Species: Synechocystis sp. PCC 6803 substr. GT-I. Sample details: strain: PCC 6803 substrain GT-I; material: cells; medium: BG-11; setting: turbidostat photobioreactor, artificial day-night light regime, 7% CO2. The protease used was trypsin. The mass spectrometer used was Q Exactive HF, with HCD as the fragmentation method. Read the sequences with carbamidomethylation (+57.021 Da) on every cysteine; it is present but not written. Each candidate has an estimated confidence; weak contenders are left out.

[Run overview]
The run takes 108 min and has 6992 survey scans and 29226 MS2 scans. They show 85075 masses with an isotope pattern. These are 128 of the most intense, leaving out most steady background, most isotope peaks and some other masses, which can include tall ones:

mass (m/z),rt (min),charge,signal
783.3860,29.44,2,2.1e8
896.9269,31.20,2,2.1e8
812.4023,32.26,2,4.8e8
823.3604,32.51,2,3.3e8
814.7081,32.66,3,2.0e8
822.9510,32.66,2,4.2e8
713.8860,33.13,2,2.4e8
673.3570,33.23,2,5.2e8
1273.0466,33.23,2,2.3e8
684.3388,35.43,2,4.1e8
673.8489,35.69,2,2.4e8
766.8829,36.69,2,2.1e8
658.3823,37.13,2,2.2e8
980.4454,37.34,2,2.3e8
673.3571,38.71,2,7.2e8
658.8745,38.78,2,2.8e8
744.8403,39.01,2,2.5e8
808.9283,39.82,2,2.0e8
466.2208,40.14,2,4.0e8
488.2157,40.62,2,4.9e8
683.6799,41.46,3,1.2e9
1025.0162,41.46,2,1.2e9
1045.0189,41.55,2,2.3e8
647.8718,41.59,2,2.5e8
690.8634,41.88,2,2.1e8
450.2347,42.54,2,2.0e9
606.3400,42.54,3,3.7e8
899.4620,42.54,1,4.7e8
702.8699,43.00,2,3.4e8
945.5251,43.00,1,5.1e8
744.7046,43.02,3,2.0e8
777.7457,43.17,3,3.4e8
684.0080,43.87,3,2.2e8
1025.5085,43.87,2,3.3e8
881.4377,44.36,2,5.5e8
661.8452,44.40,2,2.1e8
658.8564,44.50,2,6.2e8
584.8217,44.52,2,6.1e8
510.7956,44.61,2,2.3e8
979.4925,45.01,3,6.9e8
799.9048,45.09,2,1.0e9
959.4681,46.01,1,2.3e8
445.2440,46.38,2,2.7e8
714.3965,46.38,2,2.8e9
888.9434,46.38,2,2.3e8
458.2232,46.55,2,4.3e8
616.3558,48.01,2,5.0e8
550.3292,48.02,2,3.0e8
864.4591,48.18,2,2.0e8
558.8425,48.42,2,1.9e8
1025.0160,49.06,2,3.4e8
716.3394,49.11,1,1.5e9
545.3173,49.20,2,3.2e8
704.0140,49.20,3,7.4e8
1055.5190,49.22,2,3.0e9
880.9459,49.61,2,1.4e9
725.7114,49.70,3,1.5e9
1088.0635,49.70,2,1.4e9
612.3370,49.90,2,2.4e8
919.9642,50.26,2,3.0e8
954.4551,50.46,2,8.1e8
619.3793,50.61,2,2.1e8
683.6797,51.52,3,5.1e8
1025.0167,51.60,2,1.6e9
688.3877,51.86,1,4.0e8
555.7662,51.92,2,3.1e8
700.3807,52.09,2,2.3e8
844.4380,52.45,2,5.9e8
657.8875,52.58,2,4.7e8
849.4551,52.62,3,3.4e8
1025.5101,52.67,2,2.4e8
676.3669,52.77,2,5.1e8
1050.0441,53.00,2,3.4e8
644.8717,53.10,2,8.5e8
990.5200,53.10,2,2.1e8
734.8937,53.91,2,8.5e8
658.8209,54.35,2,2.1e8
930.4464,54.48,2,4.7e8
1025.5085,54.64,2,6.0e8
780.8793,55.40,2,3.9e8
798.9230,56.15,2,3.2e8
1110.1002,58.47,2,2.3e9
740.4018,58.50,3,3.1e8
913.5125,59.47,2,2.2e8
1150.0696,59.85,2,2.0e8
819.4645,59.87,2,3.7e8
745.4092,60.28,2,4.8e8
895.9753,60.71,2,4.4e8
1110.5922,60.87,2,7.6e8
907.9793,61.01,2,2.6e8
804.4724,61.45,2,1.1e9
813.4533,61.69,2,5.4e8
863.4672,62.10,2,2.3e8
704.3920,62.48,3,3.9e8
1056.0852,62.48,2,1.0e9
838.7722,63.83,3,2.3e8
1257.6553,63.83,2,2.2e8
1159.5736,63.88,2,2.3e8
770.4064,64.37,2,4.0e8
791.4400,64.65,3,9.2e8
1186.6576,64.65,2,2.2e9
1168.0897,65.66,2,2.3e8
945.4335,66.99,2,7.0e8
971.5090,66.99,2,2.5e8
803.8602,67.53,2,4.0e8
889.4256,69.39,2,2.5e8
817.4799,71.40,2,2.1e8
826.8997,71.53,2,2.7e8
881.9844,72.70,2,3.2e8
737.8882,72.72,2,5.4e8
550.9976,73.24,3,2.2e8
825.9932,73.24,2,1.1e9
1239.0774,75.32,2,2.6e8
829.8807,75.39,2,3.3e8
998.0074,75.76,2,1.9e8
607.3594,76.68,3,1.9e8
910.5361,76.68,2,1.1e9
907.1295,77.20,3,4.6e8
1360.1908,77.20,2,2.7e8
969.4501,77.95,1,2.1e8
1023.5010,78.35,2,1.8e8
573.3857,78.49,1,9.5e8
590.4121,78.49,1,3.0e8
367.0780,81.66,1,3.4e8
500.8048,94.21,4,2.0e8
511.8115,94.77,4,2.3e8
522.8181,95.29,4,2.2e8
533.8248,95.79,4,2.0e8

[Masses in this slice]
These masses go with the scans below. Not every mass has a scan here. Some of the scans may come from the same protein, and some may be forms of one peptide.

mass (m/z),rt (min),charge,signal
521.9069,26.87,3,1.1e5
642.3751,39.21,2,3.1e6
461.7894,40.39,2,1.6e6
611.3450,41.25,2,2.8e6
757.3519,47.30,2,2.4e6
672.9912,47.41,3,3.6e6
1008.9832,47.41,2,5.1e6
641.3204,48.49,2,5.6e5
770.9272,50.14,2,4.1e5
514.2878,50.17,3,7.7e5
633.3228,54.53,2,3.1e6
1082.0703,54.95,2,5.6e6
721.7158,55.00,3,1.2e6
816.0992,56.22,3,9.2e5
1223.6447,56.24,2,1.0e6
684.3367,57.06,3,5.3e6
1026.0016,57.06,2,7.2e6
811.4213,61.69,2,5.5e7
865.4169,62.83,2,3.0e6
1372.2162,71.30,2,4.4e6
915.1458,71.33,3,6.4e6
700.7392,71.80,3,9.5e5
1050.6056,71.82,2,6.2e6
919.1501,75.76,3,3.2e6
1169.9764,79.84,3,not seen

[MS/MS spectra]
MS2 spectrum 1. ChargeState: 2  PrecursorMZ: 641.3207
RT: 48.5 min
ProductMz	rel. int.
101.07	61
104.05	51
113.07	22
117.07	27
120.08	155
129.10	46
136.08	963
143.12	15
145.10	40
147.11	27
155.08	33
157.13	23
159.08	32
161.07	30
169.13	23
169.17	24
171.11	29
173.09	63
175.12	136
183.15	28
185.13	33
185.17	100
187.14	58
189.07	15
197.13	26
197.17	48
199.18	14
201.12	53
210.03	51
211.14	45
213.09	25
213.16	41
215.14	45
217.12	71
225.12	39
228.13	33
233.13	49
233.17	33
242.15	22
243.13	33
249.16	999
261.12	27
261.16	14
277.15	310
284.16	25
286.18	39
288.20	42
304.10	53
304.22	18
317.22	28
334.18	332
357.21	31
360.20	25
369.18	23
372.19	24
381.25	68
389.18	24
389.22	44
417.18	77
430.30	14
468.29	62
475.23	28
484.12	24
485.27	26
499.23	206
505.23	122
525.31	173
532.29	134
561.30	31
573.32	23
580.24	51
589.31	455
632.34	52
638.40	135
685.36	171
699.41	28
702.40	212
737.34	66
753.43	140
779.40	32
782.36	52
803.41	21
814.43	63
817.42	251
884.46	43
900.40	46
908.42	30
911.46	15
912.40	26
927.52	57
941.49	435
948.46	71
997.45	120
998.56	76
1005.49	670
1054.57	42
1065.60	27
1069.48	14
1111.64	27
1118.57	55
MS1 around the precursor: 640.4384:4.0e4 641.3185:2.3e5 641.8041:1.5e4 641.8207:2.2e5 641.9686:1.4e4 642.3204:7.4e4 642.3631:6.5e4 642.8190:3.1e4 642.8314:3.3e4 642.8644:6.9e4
Assignments: {"104.05": "imm(M)", "136.08": "imm(Y)", "143.12": "internal-LG-CO", "155.08": "internal-GP", "161.07": "internal-GM-CO", "171.11": "internal-LG", "175.12": "y(1)", "189.07": "internal-GM", "249.16": "a(2)", "277.15": "b(2)", "288.20": "y(2)", "304.10": "internal-GMD", "334.18": "b(3)", "417.18": "internal-LGMD", "468.29": "y(4)-CH4SO", "525.31": "y(5)-CH4SO", "532.29": "y(4)", "580.24": "b(5)", "589.31": "y(5)", "638.40": "y(6)-CH4SO", "702.40": "y(6)", "753.43": "y(7)-CH4SO", "817.42": "y(7)", "884.46": "y(8)-CH4SO", "941.49": "y(9)-CH4SO", "948.46": "y(8)", "1005.49": "y(9)", "1054.57": "y(10)-CH4SO", "1118.57": "y(10)"}
Ranking:
  YLGMDIGPM(ox)LR (firm, 99%)

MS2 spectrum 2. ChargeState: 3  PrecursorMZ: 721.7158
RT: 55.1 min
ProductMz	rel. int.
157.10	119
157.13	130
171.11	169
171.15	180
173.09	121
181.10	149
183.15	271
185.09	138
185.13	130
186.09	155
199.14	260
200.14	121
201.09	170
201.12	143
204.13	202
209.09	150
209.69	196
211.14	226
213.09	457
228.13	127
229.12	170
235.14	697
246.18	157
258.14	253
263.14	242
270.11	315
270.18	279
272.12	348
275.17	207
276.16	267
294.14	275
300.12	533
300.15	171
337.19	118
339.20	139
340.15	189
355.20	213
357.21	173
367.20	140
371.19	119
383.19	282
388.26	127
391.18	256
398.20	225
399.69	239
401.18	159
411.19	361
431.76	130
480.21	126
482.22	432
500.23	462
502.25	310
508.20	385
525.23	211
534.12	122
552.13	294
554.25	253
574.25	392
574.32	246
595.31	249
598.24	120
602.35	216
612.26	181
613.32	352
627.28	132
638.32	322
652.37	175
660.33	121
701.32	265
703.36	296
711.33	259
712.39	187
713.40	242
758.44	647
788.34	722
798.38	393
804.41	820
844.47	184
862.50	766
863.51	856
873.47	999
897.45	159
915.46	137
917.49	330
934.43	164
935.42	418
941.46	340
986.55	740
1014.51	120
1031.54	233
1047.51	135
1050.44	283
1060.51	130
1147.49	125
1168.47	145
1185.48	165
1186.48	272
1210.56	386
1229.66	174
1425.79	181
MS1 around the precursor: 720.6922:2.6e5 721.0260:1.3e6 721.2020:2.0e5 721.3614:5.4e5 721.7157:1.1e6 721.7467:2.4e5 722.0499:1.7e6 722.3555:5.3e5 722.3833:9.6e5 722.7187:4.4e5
Assignments: {"235.14": "a(2)", "246.18": "y(2)", "263.14": "b(2)", "357.21": "y(3)-H2O", "602.35": "y(5)", "660.33": "b(6)", "758.44": "y(7)", "873.47": "y(8)", "986.55": "y(9)", "1060.51": "b(10)-H2O"}
Ranking:
  VYPTAQGPYTVLDGVNLEVK (good, 90%)

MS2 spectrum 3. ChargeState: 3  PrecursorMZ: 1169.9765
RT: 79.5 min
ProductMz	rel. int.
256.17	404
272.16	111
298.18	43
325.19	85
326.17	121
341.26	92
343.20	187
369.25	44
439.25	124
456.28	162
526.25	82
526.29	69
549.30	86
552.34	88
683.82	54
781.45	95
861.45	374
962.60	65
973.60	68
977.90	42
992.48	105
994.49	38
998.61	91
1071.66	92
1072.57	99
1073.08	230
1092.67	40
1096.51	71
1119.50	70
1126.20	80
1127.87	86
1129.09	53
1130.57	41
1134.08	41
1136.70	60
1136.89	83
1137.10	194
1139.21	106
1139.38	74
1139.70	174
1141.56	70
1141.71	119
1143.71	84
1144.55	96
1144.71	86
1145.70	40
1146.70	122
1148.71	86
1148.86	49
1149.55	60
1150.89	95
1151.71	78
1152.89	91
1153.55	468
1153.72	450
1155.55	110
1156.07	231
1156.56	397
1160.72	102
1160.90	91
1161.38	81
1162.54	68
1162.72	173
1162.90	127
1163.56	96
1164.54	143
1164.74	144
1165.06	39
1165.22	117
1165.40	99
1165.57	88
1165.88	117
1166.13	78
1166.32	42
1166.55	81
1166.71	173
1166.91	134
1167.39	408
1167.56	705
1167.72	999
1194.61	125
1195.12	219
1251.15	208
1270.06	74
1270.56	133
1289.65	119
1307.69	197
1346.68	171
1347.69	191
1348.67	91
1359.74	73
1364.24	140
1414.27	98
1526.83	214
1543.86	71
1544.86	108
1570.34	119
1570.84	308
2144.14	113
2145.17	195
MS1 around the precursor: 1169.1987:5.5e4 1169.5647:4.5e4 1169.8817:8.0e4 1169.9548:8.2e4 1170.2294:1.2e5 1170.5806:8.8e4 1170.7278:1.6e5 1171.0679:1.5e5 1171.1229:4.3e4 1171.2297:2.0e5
Assignments: {"256.17": "b(3)", "341.26": "a(4)", "369.25": "b(4)", "456.28": "b(5)", "781.45": "b(8)", "1072.57": "y(19)^2", "1073.08": "y(19)^2 M+1", "1137.10": "y(20)^2", "1194.61": "y(21)^2", "1195.12": "y(21)^2 M+1", "1251.15": "y(22)^2", "1307.69": "y(23)^2", "1359.74": "y(11)", "1364.24": "y(24)^2", "1526.83": "y(27)^2", "1543.86": "y(13)", "1544.86": "y(13) M+1", "1570.34": "y(28)^2", "1570.84": "y(28)^2 M+1", "2144.14": "y(19)"}
Ranking:
  ALAISPEVLILDEPFGALDAITKEELQEELLK (good, 90%)

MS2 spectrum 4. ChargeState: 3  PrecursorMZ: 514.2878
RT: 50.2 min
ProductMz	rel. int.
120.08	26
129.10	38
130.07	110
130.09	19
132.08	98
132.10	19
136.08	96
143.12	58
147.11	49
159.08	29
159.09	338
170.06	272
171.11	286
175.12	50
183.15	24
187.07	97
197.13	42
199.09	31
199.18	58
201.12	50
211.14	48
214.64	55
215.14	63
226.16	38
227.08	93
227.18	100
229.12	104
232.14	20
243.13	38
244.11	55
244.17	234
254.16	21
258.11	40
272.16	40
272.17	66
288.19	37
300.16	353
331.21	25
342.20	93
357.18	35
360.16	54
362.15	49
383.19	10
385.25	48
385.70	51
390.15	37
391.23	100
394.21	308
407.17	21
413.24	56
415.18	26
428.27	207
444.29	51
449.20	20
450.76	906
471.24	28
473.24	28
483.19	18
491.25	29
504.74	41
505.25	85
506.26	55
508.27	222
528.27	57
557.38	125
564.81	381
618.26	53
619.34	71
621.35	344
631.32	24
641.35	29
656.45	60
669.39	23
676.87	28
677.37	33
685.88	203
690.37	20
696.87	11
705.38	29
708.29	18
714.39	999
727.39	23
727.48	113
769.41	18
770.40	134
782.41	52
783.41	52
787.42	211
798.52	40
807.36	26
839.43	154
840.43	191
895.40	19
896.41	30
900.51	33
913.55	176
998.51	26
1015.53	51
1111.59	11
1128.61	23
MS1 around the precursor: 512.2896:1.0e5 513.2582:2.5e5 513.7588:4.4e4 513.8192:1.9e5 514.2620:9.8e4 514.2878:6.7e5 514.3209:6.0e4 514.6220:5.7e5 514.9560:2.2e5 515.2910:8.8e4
Assignments: {"120.08": "imm(F)", "143.12": "a(2)", "159.08": "internal-GE-CO", "171.11": "b(2)", "175.12": "y(1)", "183.15": "internal-IP-CO", "187.07": "internal-GE", "199.18": "internal-IL-CO", "201.12": "internal-LD-CO", "211.14": "internal-IP", "214.64": "y(3)^2", "215.14": "internal-EI-CO", "227.18": "internal-IL", "229.12": "internal-LD", "243.13": "internal-EI", "254.16": "y(2)-H2O", "272.16": "a(3)", "272.17": "y(2)", "300.16": "b(3)", "342.20": "internal-ILD", "360.16": "internal-PFD", "385.25": "a(4)", "385.70": "y(6)-NH3^2", "394.21": "y(6)^2", "413.24": "b(4)", "428.27": "y(3)", "450.76": "y(7)^2", "471.24": "internal-EILD", "473.24": "internal-DIPF", "508.27": "y(8)^2", "564.81": "y(9)^2", "621.35": "y(10)^2", "641.35": "b(6)", "676.87": "y(11)-H2O^2", "677.37": "y(11)-H2O^2 M+1", "685.88": "y(11)^2", "690.37": "y(5)", "705.38": "y(12)-H2O^2", "714.39": "y(12)^2", "769.41": "y(6)-H2O", "770.40": "y(6)-NH3", "787.42": "y(6)", "900.51": "y(7)", "998.51": "y(8)-NH3", "1015.53": "y(8)", "1111.59": "y(9)-NH3", "1128.61": "y(9)"}
Ranking:
  IGEILDIPFDRPR (firm, 99%)

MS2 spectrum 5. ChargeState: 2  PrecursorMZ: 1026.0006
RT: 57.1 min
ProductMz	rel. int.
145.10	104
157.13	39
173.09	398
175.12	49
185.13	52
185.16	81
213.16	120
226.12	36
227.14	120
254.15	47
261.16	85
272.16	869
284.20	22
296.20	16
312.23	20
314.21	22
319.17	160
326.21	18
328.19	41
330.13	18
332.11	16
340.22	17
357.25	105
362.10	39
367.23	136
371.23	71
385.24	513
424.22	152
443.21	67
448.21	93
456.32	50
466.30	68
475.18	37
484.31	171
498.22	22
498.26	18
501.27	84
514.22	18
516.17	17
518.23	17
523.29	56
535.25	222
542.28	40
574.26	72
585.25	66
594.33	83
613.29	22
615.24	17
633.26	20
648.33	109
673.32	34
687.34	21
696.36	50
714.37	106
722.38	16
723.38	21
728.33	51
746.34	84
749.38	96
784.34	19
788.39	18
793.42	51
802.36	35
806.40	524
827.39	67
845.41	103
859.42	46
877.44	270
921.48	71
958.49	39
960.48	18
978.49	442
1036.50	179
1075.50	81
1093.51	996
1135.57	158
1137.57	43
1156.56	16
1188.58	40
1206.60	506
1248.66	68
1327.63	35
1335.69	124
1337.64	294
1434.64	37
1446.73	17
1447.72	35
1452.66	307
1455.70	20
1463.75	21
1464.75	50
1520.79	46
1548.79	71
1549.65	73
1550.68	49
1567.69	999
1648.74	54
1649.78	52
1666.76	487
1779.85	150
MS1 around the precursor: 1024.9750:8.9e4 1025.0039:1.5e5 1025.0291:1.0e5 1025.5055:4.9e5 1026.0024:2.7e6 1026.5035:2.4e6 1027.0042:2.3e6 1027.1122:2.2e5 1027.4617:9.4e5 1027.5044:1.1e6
Assignments: {"145.10": "a(2)", "173.09": "b(2)", "175.12": "y(1)", "185.16": "internal-VL-CO", "213.16": "internal-VL", "254.15": "b(3)-H2O", "272.16": "b(3)", "284.20": "internal-AVL", "312.23": "internal-VLV", "319.17": "y(3)", "328.19": "internal-LVD", "330.13": "internal-VDD", "357.25": "a(4)", "362.10": "internal-DDM", "367.23": "b(4)-H2O", "385.24": "b(4)", "443.21": "internal-LVDD", "448.21": "y(4)", "456.32": "a(5)", "466.30": "b(5)-H2O", "475.18": "internal-DDMI", "484.31": "b(5)", "535.25": "y(5)", "648.33": "y(6)", "696.36": "b(7)-H2O", "714.37": "b(7)", "749.38": "y(7)", "784.34": "y(15)^2", "788.39": "y(8)-H2O", "806.40": "y(8)", "827.39": "b(8)-H2O", "845.41": "b(8)", "859.42": "y(9)-H2O", "877.44": "y(9)", "958.49": "b(9)", "960.48": "y(10)-H2O", "978.49": "y(10)", "1075.50": "y(11)-H2O", "1093.51": "y(11)", "1156.56": "b(11)-H2O", "1188.58": "y(12)-H2O", "1206.60": "y(12)", "1337.64": "y(13)", "1452.66": "y(14)", "1550.68": "y(15)-NH3", "1567.69": "y(15)", "1648.74": "y(16)-H2O", "1666.76": "y(16)", "1779.85": "y(17)"}
Ranking:
  TAVLVDDMIDTAGTLSEGSR (firm, 99%)

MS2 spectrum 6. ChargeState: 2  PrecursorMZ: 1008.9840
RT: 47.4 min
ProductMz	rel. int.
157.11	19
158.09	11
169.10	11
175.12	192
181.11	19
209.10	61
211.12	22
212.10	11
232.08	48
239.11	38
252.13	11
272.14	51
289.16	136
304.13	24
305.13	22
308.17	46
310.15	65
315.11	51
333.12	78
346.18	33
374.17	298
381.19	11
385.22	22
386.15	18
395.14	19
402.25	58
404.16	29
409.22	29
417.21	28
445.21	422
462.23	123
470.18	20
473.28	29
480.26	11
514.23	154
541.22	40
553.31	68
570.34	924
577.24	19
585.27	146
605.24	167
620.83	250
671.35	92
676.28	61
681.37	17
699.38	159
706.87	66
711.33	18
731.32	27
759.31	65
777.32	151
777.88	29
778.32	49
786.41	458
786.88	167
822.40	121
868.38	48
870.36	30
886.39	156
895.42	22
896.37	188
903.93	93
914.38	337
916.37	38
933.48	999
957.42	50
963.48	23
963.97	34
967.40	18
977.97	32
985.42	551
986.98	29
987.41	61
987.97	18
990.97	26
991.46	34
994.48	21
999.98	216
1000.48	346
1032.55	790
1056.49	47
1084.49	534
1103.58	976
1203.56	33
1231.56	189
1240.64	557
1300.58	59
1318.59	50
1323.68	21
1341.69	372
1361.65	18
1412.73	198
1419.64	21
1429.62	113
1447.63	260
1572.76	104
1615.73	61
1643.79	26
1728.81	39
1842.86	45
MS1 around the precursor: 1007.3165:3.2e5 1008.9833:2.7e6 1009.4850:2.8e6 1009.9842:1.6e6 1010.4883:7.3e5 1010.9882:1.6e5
Assignments: {"157.11": "y(1)-H2O", "158.09": "y(1)-NH3", "169.10": "internal-PA", "175.12": "y(1)", "181.11": "internal-HA-CO", "209.10": "internal-HA", "211.12": "internal-TH-CO", "232.08": "internal-AC", "239.11": "internal-TH", "272.14": "y(2)-NH3", "289.16": "y(2)", "308.17": "internal-HAV", "310.15": "internal-ATH", "315.11": "internal-CAT-H2O", "333.12": "internal-CAT", "346.18": "a(3)", "374.17": "b(3)", "381.19": "internal-ATHA", "385.22": "y(3)-NH3", "395.14": "internal-YAC", "402.25": "y(3)", "404.16": "internal-ACAT", "409.22": "internal-THAV", "417.21": "a(4)", "445.21": "b(4)", "470.18": "internal-CATH", "473.28": "y(4)", "553.31": "y(5)-NH3", "570.34": "y(5)", "577.24": "a(5)", "605.24": "b(5)", "620.83": "y(11)^2", "671.35": "y(12)^2", "676.28": "b(6)", "681.37": "y(6)-H2O", "699.38": "y(6)", "706.87": "y(13)^2", "759.31": "b(7)-H2O", "777.32": "b(7)", "777.88": "y(14)-H2O^2", "786.41": "y(7)", "786.88": "y(14)^2", "822.40": "y(15)^2", "886.39": "a(8)", "895.42": "y(16)-NH3^2", "896.37": "b(8)-H2O", "903.93": "y(16)^2", "914.38": "b(8)", "933.48": "y(8)", "957.42": "a(9)", "967.40": "b(9)-H2O", "985.42": "b(9)", "999.98": "precursor-H2O^2", "1000.48": "precursor-NH3^2", "1032.55": "y(9)", "1056.49": "a(10)", "1084.49": "b(10)", "1103.58": "y(10)", "1203.56": "a(11)", "1231.56": "b(11)", "1240.64": "y(11)", "1300.58": "b(12)-H2O", "1318.59": "b(12)", "1323.68": "y(12)-H2O", "1341.69": "y(12)", "1412.73": "y(13)", "1419.64": "a(13)", "1429.62": "b(13)-H2O", "1447.63": "b(13)", "1572.76": "y(14)", "1615.73": "b(15)", "1643.79": "y(15)", "1728.81": "b(16)", "1842.86": "b(17)"}
Ranking:
  (pyro)-QVYACATHAVFSEPAINR (firm, 99%)

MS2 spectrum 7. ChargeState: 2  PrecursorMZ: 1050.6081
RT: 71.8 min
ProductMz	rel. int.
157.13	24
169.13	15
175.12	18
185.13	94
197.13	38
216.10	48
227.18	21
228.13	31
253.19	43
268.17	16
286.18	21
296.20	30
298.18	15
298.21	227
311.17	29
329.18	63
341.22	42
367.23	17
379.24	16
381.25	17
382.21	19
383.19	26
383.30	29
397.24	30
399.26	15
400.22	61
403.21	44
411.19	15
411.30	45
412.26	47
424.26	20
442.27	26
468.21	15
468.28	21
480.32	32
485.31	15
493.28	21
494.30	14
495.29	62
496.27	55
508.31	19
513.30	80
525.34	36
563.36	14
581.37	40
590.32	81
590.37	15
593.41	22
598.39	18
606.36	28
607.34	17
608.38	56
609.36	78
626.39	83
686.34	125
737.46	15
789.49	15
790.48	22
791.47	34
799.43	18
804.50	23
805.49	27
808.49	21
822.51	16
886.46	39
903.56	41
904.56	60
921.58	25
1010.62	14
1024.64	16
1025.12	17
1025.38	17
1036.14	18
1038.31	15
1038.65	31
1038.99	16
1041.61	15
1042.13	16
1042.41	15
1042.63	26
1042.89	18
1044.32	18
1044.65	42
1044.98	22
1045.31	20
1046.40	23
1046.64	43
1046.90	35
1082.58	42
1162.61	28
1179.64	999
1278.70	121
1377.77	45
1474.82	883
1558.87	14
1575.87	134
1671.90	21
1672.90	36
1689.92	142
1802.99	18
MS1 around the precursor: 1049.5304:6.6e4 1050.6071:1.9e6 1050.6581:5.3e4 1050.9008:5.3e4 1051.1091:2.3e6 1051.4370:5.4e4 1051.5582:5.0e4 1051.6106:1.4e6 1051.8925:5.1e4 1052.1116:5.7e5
Assignments: {"157.13": "a(2)", "169.13": "internal-PV-CO", "175.12": "y(1)", "185.13": "b(2)", "197.13": "internal-PV", "216.10": "internal-NT", "227.18": "internal-IL", "228.13": "internal-LN", "296.20": "internal-PVV", "298.18": "internal-TPV", "298.21": "b(3)", "311.17": "internal-LNT-H2O", "329.18": "internal-LNT", "341.22": "internal-ILN", "383.30": "a(4)", "397.24": "internal-TPVV", "403.21": "y(3)", "411.30": "b(4)", "412.26": "internal-AILN", "442.27": "internal-ILNT", "494.30": "internal-PPVSL", "508.31": "b(5)-NH3", "525.34": "b(5)", "590.32": "y(10)^2", "598.39": "a(6)", "608.38": "b(6)-H2O", "609.36": "b(6)-NH3", "626.39": "b(6)", "686.34": "y(5)", "799.43": "y(6)", "804.50": "b(8)-H2O", "805.49": "b(8)-NH3", "822.51": "b(8)", "886.46": "y(7)", "903.56": "b(9)-H2O", "904.56": "b(9)-NH3", "921.58": "b(9)", "1041.61": "precursor-H2O^2", "1082.58": "y(9)", "1162.61": "y(10)-NH3", "1179.64": "y(10)", "1278.70": "y(11)", "1377.77": "y(12)", "1474.82": "y(13)", "1575.87": "y(14)", "1671.90": "y(15)-H2O", "1672.90": "y(15)-NH3", "1689.92": "y(15)", "1802.99": "y(16)"}
Ranking:
  LAILNTPVVPPVSLPWPMR (firm, 99%)

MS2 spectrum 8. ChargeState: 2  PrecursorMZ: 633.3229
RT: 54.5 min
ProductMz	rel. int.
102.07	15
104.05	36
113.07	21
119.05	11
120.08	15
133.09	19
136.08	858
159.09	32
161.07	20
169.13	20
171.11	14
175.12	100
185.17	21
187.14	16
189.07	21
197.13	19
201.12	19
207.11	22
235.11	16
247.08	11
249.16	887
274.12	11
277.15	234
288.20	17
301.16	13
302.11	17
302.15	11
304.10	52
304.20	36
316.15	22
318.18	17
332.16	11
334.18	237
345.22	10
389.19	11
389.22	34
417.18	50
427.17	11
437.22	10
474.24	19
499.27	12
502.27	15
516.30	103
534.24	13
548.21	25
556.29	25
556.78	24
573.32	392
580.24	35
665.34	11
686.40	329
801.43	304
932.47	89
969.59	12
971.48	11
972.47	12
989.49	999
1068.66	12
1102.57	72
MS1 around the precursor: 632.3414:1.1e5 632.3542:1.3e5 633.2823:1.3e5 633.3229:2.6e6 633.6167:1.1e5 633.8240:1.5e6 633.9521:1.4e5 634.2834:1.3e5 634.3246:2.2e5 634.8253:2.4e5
Against scan 1, the neutral mass is about 16.00 Da lighter. The peaks in common include scan 1's b(2), b(3), b(5), y(1) and y(2). Shifted by that mass: that scan's y(4) to 516.30, y(5) to 573.32, y(6) to 686.40, y(7) to 801.43, y(8) to 932.47.
Assignments: {"104.05": "imm(M)", "136.08": "imm(Y)", "161.07": "internal-GM-CO", "171.11": "internal-LG", "175.12": "y(1)", "189.07": "internal-GM", "247.08": "internal-MD", "249.16": "a(2)", "277.15": "b(2)", "288.20": "y(2)", "302.15": "internal-LGM", "304.10": "internal-GMD", "334.18": "b(3)", "417.18": "internal-LGMD", "499.27": "y(4)-NH3", "516.30": "y(4)", "556.29": "y(5)-NH3", "573.32": "y(5)", "580.24": "b(5)", "686.40": "y(6)", "801.43": "y(7)", "932.47": "y(8)", "971.48": "y(9)-H2O", "972.47": "y(9)-NH3", "989.49": "y(9)", "1102.57": "y(10)"}
Ranking:
  YLGMDIGPMLR (firm, 99%)

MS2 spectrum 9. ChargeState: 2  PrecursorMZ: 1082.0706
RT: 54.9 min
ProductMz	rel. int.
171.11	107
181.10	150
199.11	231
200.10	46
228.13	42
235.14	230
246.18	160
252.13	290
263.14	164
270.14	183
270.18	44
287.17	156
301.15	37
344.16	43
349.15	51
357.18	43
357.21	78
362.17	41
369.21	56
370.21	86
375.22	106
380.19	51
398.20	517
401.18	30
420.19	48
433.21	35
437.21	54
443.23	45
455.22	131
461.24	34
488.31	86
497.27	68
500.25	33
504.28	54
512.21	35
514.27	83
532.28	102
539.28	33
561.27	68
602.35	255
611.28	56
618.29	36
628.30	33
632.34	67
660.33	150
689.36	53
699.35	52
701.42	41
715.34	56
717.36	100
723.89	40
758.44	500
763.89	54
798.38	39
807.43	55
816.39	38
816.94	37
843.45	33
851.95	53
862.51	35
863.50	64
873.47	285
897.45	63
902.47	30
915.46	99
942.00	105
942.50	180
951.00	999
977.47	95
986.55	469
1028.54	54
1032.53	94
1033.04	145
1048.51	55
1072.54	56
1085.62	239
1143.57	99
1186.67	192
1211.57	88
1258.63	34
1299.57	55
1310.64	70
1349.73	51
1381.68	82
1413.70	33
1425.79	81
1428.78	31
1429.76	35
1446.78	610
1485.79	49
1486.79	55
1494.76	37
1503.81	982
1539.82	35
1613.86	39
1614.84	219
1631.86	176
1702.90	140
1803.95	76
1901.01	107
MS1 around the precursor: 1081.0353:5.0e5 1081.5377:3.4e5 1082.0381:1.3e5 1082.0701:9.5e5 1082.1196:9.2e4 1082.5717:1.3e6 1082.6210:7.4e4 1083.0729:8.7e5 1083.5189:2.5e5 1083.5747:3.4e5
The same neutral mass as scan 2, at another charge and at about the same time. Shared peaks include that scan's b(2), b(6), y(2), y(5), y(7), y(8) and y(9).
Assignments: {"171.11": "internal-PT-CO", "181.10": "internal-PT-H2O", "199.11": "internal-PT", "200.10": "internal-AQ", "228.13": "internal-NL", "235.14": "a(2)", "246.18": "y(2)", "252.13": "internal-PTA-H2O", "263.14": "b(2)", "270.14": "internal-PTA", "301.15": "internal-TAQ", "344.16": "internal-YPT-H2O", "357.18": "internal-NLE", "357.21": "y(3)-H2O", "362.17": "internal-YPT", "375.22": "y(3)", "398.20": "internal-PTAQ", "433.21": "internal-YPTA", "443.23": "b(4)-H2O", "455.22": "internal-PTAQG", "461.24": "b(4)", "488.31": "y(4)", "504.28": "a(5)", "514.27": "b(5)-H2O", "532.28": "b(5)", "602.35": "y(5)", "632.34": "a(6)", "660.33": "b(6)", "689.36": "a(7)", "699.35": "b(7)-H2O", "701.42": "y(6)", "717.36": "b(7)", "723.89": "y(13)^2", "758.44": "y(7)", "807.43": "y(15)-H2O^2", "843.45": "y(16)-NH3^2", "851.95": "y(16)^2", "873.47": "y(8)", "942.00": "y(18)-H2O^2", "942.50": "y(18)-NH3^2", "951.00": "y(18)^2", "977.47": "b(9)", "986.55": "y(9)", "1032.53": "y(19)^2", "1033.04": "y(19)^2 M+1", "1085.62": "y(10)", "1186.67": "y(11)", "1349.73": "y(12)", "1428.78": "y(13)-H2O", "1429.76": "y(13)-NH3", "1446.78": "y(13)", "1485.79": "y(14)-H2O", "1486.79": "y(14)-NH3", "1503.81": "y(14)", "1613.86": "y(15)-H2O", "1614.84": "y(15)-NH3", "1631.86": "y(15)", "1702.90": "y(16)", "1803.95": "y(17)", "1901.01": "y(18)"}
Ranking:
  VYPTAQGPYTVLDGVNLEVK (firm, 99%)

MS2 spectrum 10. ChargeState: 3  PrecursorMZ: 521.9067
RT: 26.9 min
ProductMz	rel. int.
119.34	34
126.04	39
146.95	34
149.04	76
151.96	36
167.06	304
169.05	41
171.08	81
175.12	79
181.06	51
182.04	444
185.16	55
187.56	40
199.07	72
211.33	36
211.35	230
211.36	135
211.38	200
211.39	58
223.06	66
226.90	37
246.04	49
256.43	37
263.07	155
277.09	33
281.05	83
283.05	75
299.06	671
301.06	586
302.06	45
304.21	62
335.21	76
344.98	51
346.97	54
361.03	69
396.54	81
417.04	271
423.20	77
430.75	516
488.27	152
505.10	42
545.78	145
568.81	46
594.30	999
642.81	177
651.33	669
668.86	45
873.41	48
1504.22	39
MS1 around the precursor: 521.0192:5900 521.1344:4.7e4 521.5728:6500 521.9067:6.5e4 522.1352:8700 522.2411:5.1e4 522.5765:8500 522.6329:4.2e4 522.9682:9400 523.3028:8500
Assignments: {"175.12": "y(1)", "199.07": "b(2)-CH4SO", "263.07": "b(2)", "396.54": "y(10)^3", "430.75": "y(7)^2", "488.27": "y(8)^2", "545.78": "y(9)^2", "594.30": "y(10)^2", "642.81": "y(11)-NH3^2", "651.33": "y(11)^2"}
Ranking:
  DM(ox)NPDDLRVETSR (firm, 99%)

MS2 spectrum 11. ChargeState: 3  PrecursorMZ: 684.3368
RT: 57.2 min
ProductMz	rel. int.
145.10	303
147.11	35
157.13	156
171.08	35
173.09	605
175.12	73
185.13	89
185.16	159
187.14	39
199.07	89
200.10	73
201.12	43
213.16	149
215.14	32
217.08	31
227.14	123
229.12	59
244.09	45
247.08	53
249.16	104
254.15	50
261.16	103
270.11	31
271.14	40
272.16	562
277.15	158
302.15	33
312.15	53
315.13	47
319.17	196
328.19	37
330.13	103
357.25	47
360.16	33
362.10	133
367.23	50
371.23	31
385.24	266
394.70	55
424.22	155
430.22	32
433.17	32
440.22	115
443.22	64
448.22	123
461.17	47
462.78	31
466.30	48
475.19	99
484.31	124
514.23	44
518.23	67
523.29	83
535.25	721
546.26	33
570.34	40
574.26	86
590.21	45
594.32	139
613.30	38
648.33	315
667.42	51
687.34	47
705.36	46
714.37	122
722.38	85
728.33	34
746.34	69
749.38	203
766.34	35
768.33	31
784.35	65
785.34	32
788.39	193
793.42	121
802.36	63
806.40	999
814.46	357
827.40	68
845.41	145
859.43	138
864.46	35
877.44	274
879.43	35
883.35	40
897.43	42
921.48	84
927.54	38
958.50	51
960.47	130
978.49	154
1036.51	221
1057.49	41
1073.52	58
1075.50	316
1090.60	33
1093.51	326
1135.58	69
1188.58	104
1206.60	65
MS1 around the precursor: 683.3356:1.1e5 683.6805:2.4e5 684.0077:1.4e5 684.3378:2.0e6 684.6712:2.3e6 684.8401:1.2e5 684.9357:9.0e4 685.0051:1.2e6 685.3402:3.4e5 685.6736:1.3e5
Same neutral mass as scan 5, in a different charge state and at about the same time. Shared peaks include that scan's y(6), y(7), y(8), y(9), y(10), y(11), y(12) and y(15)^2.
Assignments: {"145.10": "a(2)", "173.09": "b(2)", "175.12": "y(1)", "185.16": "internal-VL-CO", "187.14": "internal-TL-CO", "199.07": "internal-DT-H2O", "201.12": "internal-LS", "213.16": "internal-VL", "215.14": "internal-TL", "217.08": "internal-DT", "229.12": "internal-ID", "247.08": "internal-DM", "254.15": "b(3)-H2O", "272.16": "b(3)", "302.15": "y(3)-NH3", "319.17": "y(3)", "328.19": "internal-LVD", "330.13": "internal-VDD", "357.25": "a(4)", "360.16": "internal-DMI", "362.10": "internal-DDM", "367.23": "b(4)-H2O", "385.24": "b(4)", "394.70": "y(8)-H2O^2", "430.22": "y(9)-H2O^2", "443.22": "internal-LVDD", "448.22": "y(4)", "461.17": "internal-VDDM", "466.30": "b(5)-H2O", "475.19": "internal-DDMI", "484.31": "b(5)", "535.25": "y(5)", "648.33": "y(6)", "714.37": "b(7)", "749.38": "y(7)", "784.35": "y(15)^2", "788.39": "y(8)-H2O", "806.40": "y(8)", "827.40": "b(8)-H2O", "845.41": "b(8)", "859.43": "y(9)-H2O", "877.44": "y(9)", "958.50": "b(9)", "960.47": "y(10)-H2O", "978.49": "y(10)", "1073.52": "b(10)", "1075.50": "y(11)-H2O", "1093.51": "y(11)", "1188.58": "y(12)-H2O", "1206.60": "y(12)"}
Ranking:
  TAVLVDDMIDTAGTLSEGSR (firm, 99%)

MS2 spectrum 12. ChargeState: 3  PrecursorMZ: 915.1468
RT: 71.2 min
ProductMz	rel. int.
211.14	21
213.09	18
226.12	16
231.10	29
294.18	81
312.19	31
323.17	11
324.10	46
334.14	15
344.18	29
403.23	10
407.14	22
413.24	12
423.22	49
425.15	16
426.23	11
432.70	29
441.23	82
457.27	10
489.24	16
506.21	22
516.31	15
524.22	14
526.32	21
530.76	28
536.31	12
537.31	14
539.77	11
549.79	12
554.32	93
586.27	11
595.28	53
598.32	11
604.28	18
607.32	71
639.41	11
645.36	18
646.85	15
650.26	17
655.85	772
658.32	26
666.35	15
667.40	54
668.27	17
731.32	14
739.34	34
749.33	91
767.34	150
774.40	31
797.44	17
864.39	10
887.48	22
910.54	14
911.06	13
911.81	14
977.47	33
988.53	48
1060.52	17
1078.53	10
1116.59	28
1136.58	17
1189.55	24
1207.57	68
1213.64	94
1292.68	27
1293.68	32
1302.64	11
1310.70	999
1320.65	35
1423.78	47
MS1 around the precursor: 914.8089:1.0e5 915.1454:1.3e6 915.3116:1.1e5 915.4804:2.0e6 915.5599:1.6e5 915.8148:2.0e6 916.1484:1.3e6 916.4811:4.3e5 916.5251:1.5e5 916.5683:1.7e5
Assignments: {"211.14": "internal-PI", "213.09": "internal-TE-H2O", "226.12": "internal-PQ", "231.10": "internal-TE", "294.18": "internal-PIT-H2O", "312.19": "internal-PIT", "323.17": "internal-PPQ", "324.10": "b(2)", "344.18": "internal-ITE", "403.23": "y(3)", "407.14": "b(3)-H2O", "425.15": "b(3)", "441.23": "internal-PITE", "457.27": "internal-ITEL", "506.21": "b(4)-H2O", "516.31": "y(4)", "524.22": "b(4)", "537.31": "internal-PPQTI", "549.79": "y(9)-H2O^2", "554.32": "internal-PITEL", "598.32": "y(10)-H2O^2", "607.32": "y(10)^2", "645.36": "y(5)", "646.85": "y(11)-H2O^2", "650.26": "b(6)-H2O", "655.85": "y(11)^2", "666.35": "internal-PPQTIE", "667.40": "internal-PITELI", "668.27": "b(6)", "739.34": "a(7)", "749.33": "b(7)-H2O", "767.34": "b(7)", "774.40": "y(6)", "864.39": "b(8)", "887.48": "y(7)", "977.47": "b(9)", "988.53": "y(8)", "1060.52": "b(10)-H2O", "1078.53": "b(10)", "1116.59": "y(9)", "1189.55": "b(11)-H2O", "1207.57": "b(11)", "1213.64": "y(10)", "1292.68": "y(11)-H2O", "1293.68": "y(11)-NH3", "1302.64": "b(12)-H2O", "1310.70": "y(11)", "1320.65": "b(12)", "1423.78": "y(12)"}
Ranking:
  YCTVSGVPITELIPPQTIEELVER (firm, 99%)

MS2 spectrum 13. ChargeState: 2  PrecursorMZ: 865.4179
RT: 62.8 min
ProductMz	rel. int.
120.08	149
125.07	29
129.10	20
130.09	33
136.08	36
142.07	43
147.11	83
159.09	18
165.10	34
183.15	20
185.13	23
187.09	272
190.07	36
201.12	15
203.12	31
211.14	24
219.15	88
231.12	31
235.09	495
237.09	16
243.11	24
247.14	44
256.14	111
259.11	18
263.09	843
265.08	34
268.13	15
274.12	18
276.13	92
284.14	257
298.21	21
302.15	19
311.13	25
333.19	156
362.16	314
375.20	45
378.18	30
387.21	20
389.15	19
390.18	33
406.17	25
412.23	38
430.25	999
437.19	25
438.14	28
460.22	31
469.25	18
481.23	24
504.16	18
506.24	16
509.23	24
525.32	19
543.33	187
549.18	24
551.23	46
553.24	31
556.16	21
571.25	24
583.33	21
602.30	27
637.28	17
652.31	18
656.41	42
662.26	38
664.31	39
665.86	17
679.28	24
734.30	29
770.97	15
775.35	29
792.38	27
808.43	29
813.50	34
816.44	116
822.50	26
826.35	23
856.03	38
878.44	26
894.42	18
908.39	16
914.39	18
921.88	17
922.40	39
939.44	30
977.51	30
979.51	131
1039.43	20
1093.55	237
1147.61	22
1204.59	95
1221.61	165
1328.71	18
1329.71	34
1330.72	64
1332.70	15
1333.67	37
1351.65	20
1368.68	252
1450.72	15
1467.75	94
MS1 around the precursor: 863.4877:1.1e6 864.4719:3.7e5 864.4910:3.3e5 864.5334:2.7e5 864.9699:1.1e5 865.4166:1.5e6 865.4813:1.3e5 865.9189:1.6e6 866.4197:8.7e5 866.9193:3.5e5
Assignments: {"120.08": "imm(F)", "129.10": "y(1)-H2O", "130.09": "y(1)-NH3", "136.08": "imm(Y)", "147.11": "y(1)", "159.09": "imm(W)", "183.15": "internal-LP-CO", "203.12": "internal-MV-CO", "211.14": "internal-LP", "219.15": "internal-VF-CO", "231.12": "internal-MV", "235.09": "a(2)", "243.11": "internal-QN", "247.14": "internal-VF", "256.14": "internal-PW-CO", "263.09": "b(2)", "274.12": "internal-CL", "276.13": "internal-FQ", "284.14": "internal-PW", "333.19": "y(2)", "362.16": "b(3)", "375.20": "internal-VFQ", "378.18": "internal-MVF", "387.21": "internal-CLL", "390.18": "internal-FQN", "406.17": "internal-QNY", "412.23": "y(3)-H2O", "430.25": "y(3)", "437.19": "internal-YCL", "438.14": "internal-NYC", "481.23": "a(4)", "506.24": "internal-MVFQ", "509.23": "b(4)", "525.32": "y(4)-H2O", "543.33": "y(4)", "551.23": "internal-NYCL", "553.24": "internal-FQNY", "637.28": "b(5)", "656.41": "y(5)", "734.30": "b(6)-NH3", "816.44": "y(6)", "914.39": "b(7)", "979.51": "y(7)", "1093.55": "y(8)", "1204.59": "y(9)-NH3", "1221.61": "y(9)", "1351.65": "y(10)-NH3", "1368.68": "y(10)", "1450.72": "y(11)-NH3", "1467.75": "y(11)"}
Ranking:
  MMVFQNYCLLPWK (firm, 99%)

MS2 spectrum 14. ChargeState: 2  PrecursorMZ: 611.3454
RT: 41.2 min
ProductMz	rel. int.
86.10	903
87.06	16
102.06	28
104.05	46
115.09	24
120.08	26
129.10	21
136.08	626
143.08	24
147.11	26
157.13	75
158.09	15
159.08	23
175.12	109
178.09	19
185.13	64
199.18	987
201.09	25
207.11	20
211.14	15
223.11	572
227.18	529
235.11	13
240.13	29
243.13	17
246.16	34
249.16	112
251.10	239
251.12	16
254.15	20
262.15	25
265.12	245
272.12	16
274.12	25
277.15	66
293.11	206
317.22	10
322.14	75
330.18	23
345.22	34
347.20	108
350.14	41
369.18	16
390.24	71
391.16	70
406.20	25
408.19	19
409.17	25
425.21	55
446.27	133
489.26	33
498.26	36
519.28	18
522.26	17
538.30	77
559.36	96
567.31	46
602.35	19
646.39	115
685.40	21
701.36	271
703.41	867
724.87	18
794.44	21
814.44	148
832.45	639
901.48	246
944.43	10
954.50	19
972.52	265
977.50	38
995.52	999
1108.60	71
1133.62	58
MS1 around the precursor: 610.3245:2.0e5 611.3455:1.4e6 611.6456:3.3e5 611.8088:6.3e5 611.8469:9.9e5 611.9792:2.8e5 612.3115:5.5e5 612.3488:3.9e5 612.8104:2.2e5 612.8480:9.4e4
Assignments: {"86.10": "imm(L/I)", "102.06": "imm(E)", "136.08": "imm(Y)", "158.09": "y(1)-NH3", "175.12": "y(1)", "199.18": "a(2)", "227.18": "b(2)", "246.16": "y(2)", "249.16": "internal-LY-CO", "265.12": "internal-YE-CO", "277.15": "internal-LY", "293.11": "internal-YE", "330.18": "y(3)-NH3", "347.20": "y(3)", "350.14": "internal-YEG", "390.24": "b(3)", "406.20": "internal-LYE", "446.27": "y(4)", "489.26": "y(9)-H2O^2", "498.26": "y(9)^2", "519.28": "b(4)", "559.36": "y(5)", "646.39": "y(6)", "685.40": "y(7)-H2O", "703.41": "y(7)", "814.44": "y(8)-H2O", "832.45": "y(8)", "977.50": "y(9)-H2O", "995.52": "y(9)", "1108.60": "y(10)"}
Ranking:
  LLYEGSLVTAR (firm, 99%)

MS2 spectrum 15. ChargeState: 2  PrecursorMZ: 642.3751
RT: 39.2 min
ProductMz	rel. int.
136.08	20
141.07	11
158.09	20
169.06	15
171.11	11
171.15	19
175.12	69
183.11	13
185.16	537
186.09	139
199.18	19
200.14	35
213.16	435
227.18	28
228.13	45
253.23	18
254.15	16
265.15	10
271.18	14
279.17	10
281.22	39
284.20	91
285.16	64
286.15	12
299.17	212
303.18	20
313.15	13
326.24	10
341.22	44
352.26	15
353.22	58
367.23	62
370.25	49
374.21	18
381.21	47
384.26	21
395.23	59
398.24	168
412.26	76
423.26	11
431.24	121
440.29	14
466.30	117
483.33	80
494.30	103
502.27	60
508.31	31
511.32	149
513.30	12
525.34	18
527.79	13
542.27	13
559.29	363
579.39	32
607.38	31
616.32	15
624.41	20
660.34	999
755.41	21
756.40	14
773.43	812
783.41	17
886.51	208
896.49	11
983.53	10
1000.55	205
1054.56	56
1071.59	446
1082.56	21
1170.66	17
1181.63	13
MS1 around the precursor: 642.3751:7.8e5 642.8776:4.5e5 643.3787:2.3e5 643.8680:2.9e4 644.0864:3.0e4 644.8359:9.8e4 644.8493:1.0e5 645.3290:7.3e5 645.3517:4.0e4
Assignments: {"158.09": "y(1)-NH3", "171.11": "internal-VA", "175.12": "y(1)", "185.16": "a(2)", "186.09": "internal-AN", "199.18": "internal-LI-CO", "200.14": "internal-NL-CO", "213.16": "b(2)", "227.18": "internal-LI", "228.13": "internal-NL", "284.20": "b(3)", "285.16": "internal-VAN", "286.15": "y(2)-NH3", "299.17": "internal-ANL", "303.18": "y(2)", "341.22": "internal-NLI", "370.25": "a(4)", "374.21": "y(3)", "381.21": "b(4)-NH3", "398.24": "b(4)", "412.26": "internal-ANLI", "431.24": "y(4)", "483.33": "a(5)", "494.30": "b(5)-NH3", "502.27": "y(5)", "511.32": "b(5)", "527.79": "y(11)-NH3^2", "542.27": "y(6)-NH3", "559.29": "y(6)", "607.38": "b(6)-NH3", "624.41": "b(6)", "660.34": "y(7)", "755.41": "y(8)-H2O", "756.40": "y(8)-NH3", "773.43": "y(8)", "886.51": "y(9)", "983.53": "y(10)-NH3", "1000.55": "y(10)", "1054.56": "y(11)-NH3", "1071.59": "y(11)", "1170.66": "y(12)"}
Ranking:
  LVANLITGAGAQR (firm, 99%)

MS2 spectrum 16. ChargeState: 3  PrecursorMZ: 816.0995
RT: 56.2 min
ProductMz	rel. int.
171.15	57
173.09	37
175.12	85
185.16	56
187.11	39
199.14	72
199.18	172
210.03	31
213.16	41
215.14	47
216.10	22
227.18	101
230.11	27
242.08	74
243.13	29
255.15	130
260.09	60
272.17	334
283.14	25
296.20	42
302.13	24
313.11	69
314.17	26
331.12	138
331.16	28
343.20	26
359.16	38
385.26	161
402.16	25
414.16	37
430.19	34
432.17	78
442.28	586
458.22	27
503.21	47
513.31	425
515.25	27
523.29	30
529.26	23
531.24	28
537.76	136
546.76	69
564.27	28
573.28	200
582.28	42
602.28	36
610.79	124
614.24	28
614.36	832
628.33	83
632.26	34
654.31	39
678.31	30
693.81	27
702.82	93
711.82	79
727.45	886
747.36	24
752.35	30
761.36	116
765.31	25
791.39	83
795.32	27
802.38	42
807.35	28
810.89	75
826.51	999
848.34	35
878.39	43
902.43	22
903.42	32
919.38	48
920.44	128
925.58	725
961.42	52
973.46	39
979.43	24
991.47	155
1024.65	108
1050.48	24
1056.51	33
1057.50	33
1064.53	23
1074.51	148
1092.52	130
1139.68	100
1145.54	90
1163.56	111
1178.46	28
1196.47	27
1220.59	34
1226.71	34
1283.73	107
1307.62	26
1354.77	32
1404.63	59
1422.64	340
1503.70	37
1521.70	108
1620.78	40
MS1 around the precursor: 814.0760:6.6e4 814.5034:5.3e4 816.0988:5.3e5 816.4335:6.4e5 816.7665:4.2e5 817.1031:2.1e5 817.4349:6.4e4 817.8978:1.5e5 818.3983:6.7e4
Assignments: {"171.15": "internal-VV-CO", "173.09": "internal-AT", "175.12": "y(1)", "185.16": "internal-VI-CO", "199.14": "internal-VV", "199.18": "a(2)", "213.16": "internal-VI", "215.14": "internal-IT", "216.10": "internal-TN", "227.18": "b(2)", "230.11": "internal-TAG", "242.08": "internal-GSD-H2O", "255.15": "y(2)-NH3", "260.09": "internal-GSD", "272.17": "y(2)", "302.13": "internal-EAT", "314.17": "internal-DVV", "331.12": "internal-AGSD", "343.20": "internal-ITAG", "359.16": "internal-GSDV", "385.26": "y(3)", "402.16": "internal-GTNE", "442.28": "y(4)", "513.31": "y(5)", "614.36": "y(6)", "628.33": "b(6)", "727.45": "y(7)", "791.39": "b(7)", "826.51": "y(8)", "902.43": "b(8)-H2O", "903.42": "b(8)-NH3", "920.44": "b(8)", "925.58": "y(9)", "973.46": "b(9)-H2O", "991.47": "b(9)", "1024.65": "y(10)", "1064.53": "a(10)", "1074.51": "b(10)-H2O", "1092.52": "b(10)", "1139.68": "y(11)", "1145.54": "b(11)-H2O", "1163.56": "b(11)", "1220.59": "b(12)", "1226.71": "y(12)", "1283.73": "y(13)", "1307.62": "b(13)", "1354.77": "y(14)", "1404.63": "b(14)-H2O", "1422.64": "b(14)", "1503.70": "b(15)-H2O", "1521.70": "b(15)", "1620.78": "b(16)"}
Ranking:
  IIGTNEYEATAGSDVVVITAGLPR (firm, 99%)

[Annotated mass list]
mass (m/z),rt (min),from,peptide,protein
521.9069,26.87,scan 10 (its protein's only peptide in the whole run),DM(ox)NPDDLRVETSR,Slr0765 protein (Q55987) (rests on one peptide)
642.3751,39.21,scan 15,LVANLITGAGAQR,prs
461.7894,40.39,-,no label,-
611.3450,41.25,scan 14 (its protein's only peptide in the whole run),LLYEGSLVTAR,Sll1693 protein (P73705) (rests on one peptide)
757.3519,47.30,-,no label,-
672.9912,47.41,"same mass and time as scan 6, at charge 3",(pyro)-QVYACATHAVFSEPAINR,prs
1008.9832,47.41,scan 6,(pyro)-QVYACATHAVFSEPAINR,prs
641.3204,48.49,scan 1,YLGMDIGPM(ox)LR,prs
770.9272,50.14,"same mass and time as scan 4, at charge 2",IGEILDIPFDRPR,nrtD
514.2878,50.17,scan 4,IGEILDIPFDRPR,nrtD
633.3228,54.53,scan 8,YLGMDIGPMLR,prs
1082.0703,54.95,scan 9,VYPTAQGPYTVLDGVNLEVK,nrtD
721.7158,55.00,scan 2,VYPTAQGPYTVLDGVNLEVK,nrtD
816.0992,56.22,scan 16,IIGTNEYEATAGSDVVVITAGLPR,mdh
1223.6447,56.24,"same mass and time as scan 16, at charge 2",IIGTNEYEATAGSDVVVITAGLPR,mdh
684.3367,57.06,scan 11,TAVLVDDMIDTAGTLSEGSR,prs
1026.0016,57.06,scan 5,TAVLVDDMIDTAGTLSEGSR,prs
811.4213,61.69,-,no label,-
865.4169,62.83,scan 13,MMVFQNYCLLPWK,nrtD
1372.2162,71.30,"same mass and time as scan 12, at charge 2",YCTVSGVPITELIPPQTIEELVER,mdh
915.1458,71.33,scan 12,YCTVSGVPITELIPPQTIEELVER,mdh
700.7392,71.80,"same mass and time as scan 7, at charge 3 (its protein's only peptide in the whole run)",LAILNTPVVPPVSLPWPMR,Slr2053 protein (P73096) (rests on one peptide)
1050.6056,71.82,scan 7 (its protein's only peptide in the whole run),LAILNTPVVPPVSLPWPMR,Slr2053 protein (P73096) (rests on one peptide)
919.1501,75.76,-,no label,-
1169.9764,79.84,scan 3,ALAISPEVLILDEPFGALDAITKEELQEELLK,nrtD

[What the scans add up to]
- Scans 1, 5, 6, 8, 11 and 15: 4 peptides of Ribose-phosphate pyrophosphokinase (prs, Q55848). These scans cover residues 43-53, 132-144, 235-254 and 263-280 of its 333 residues.
- Scans 2, 3, 4, 9 and 13: 4 peptides of Nitrate transport protein NrtD (nrtD, P73449). These scans cover residues 27-46, 94-106, 165-196 and 233-245 of its 332 residues.
- Scans 12 and 16: 2 peptides of Malate dehydrogenase (mdh, Q55383). These scans cover residues 70-93 and 196-219 of its 324 residues.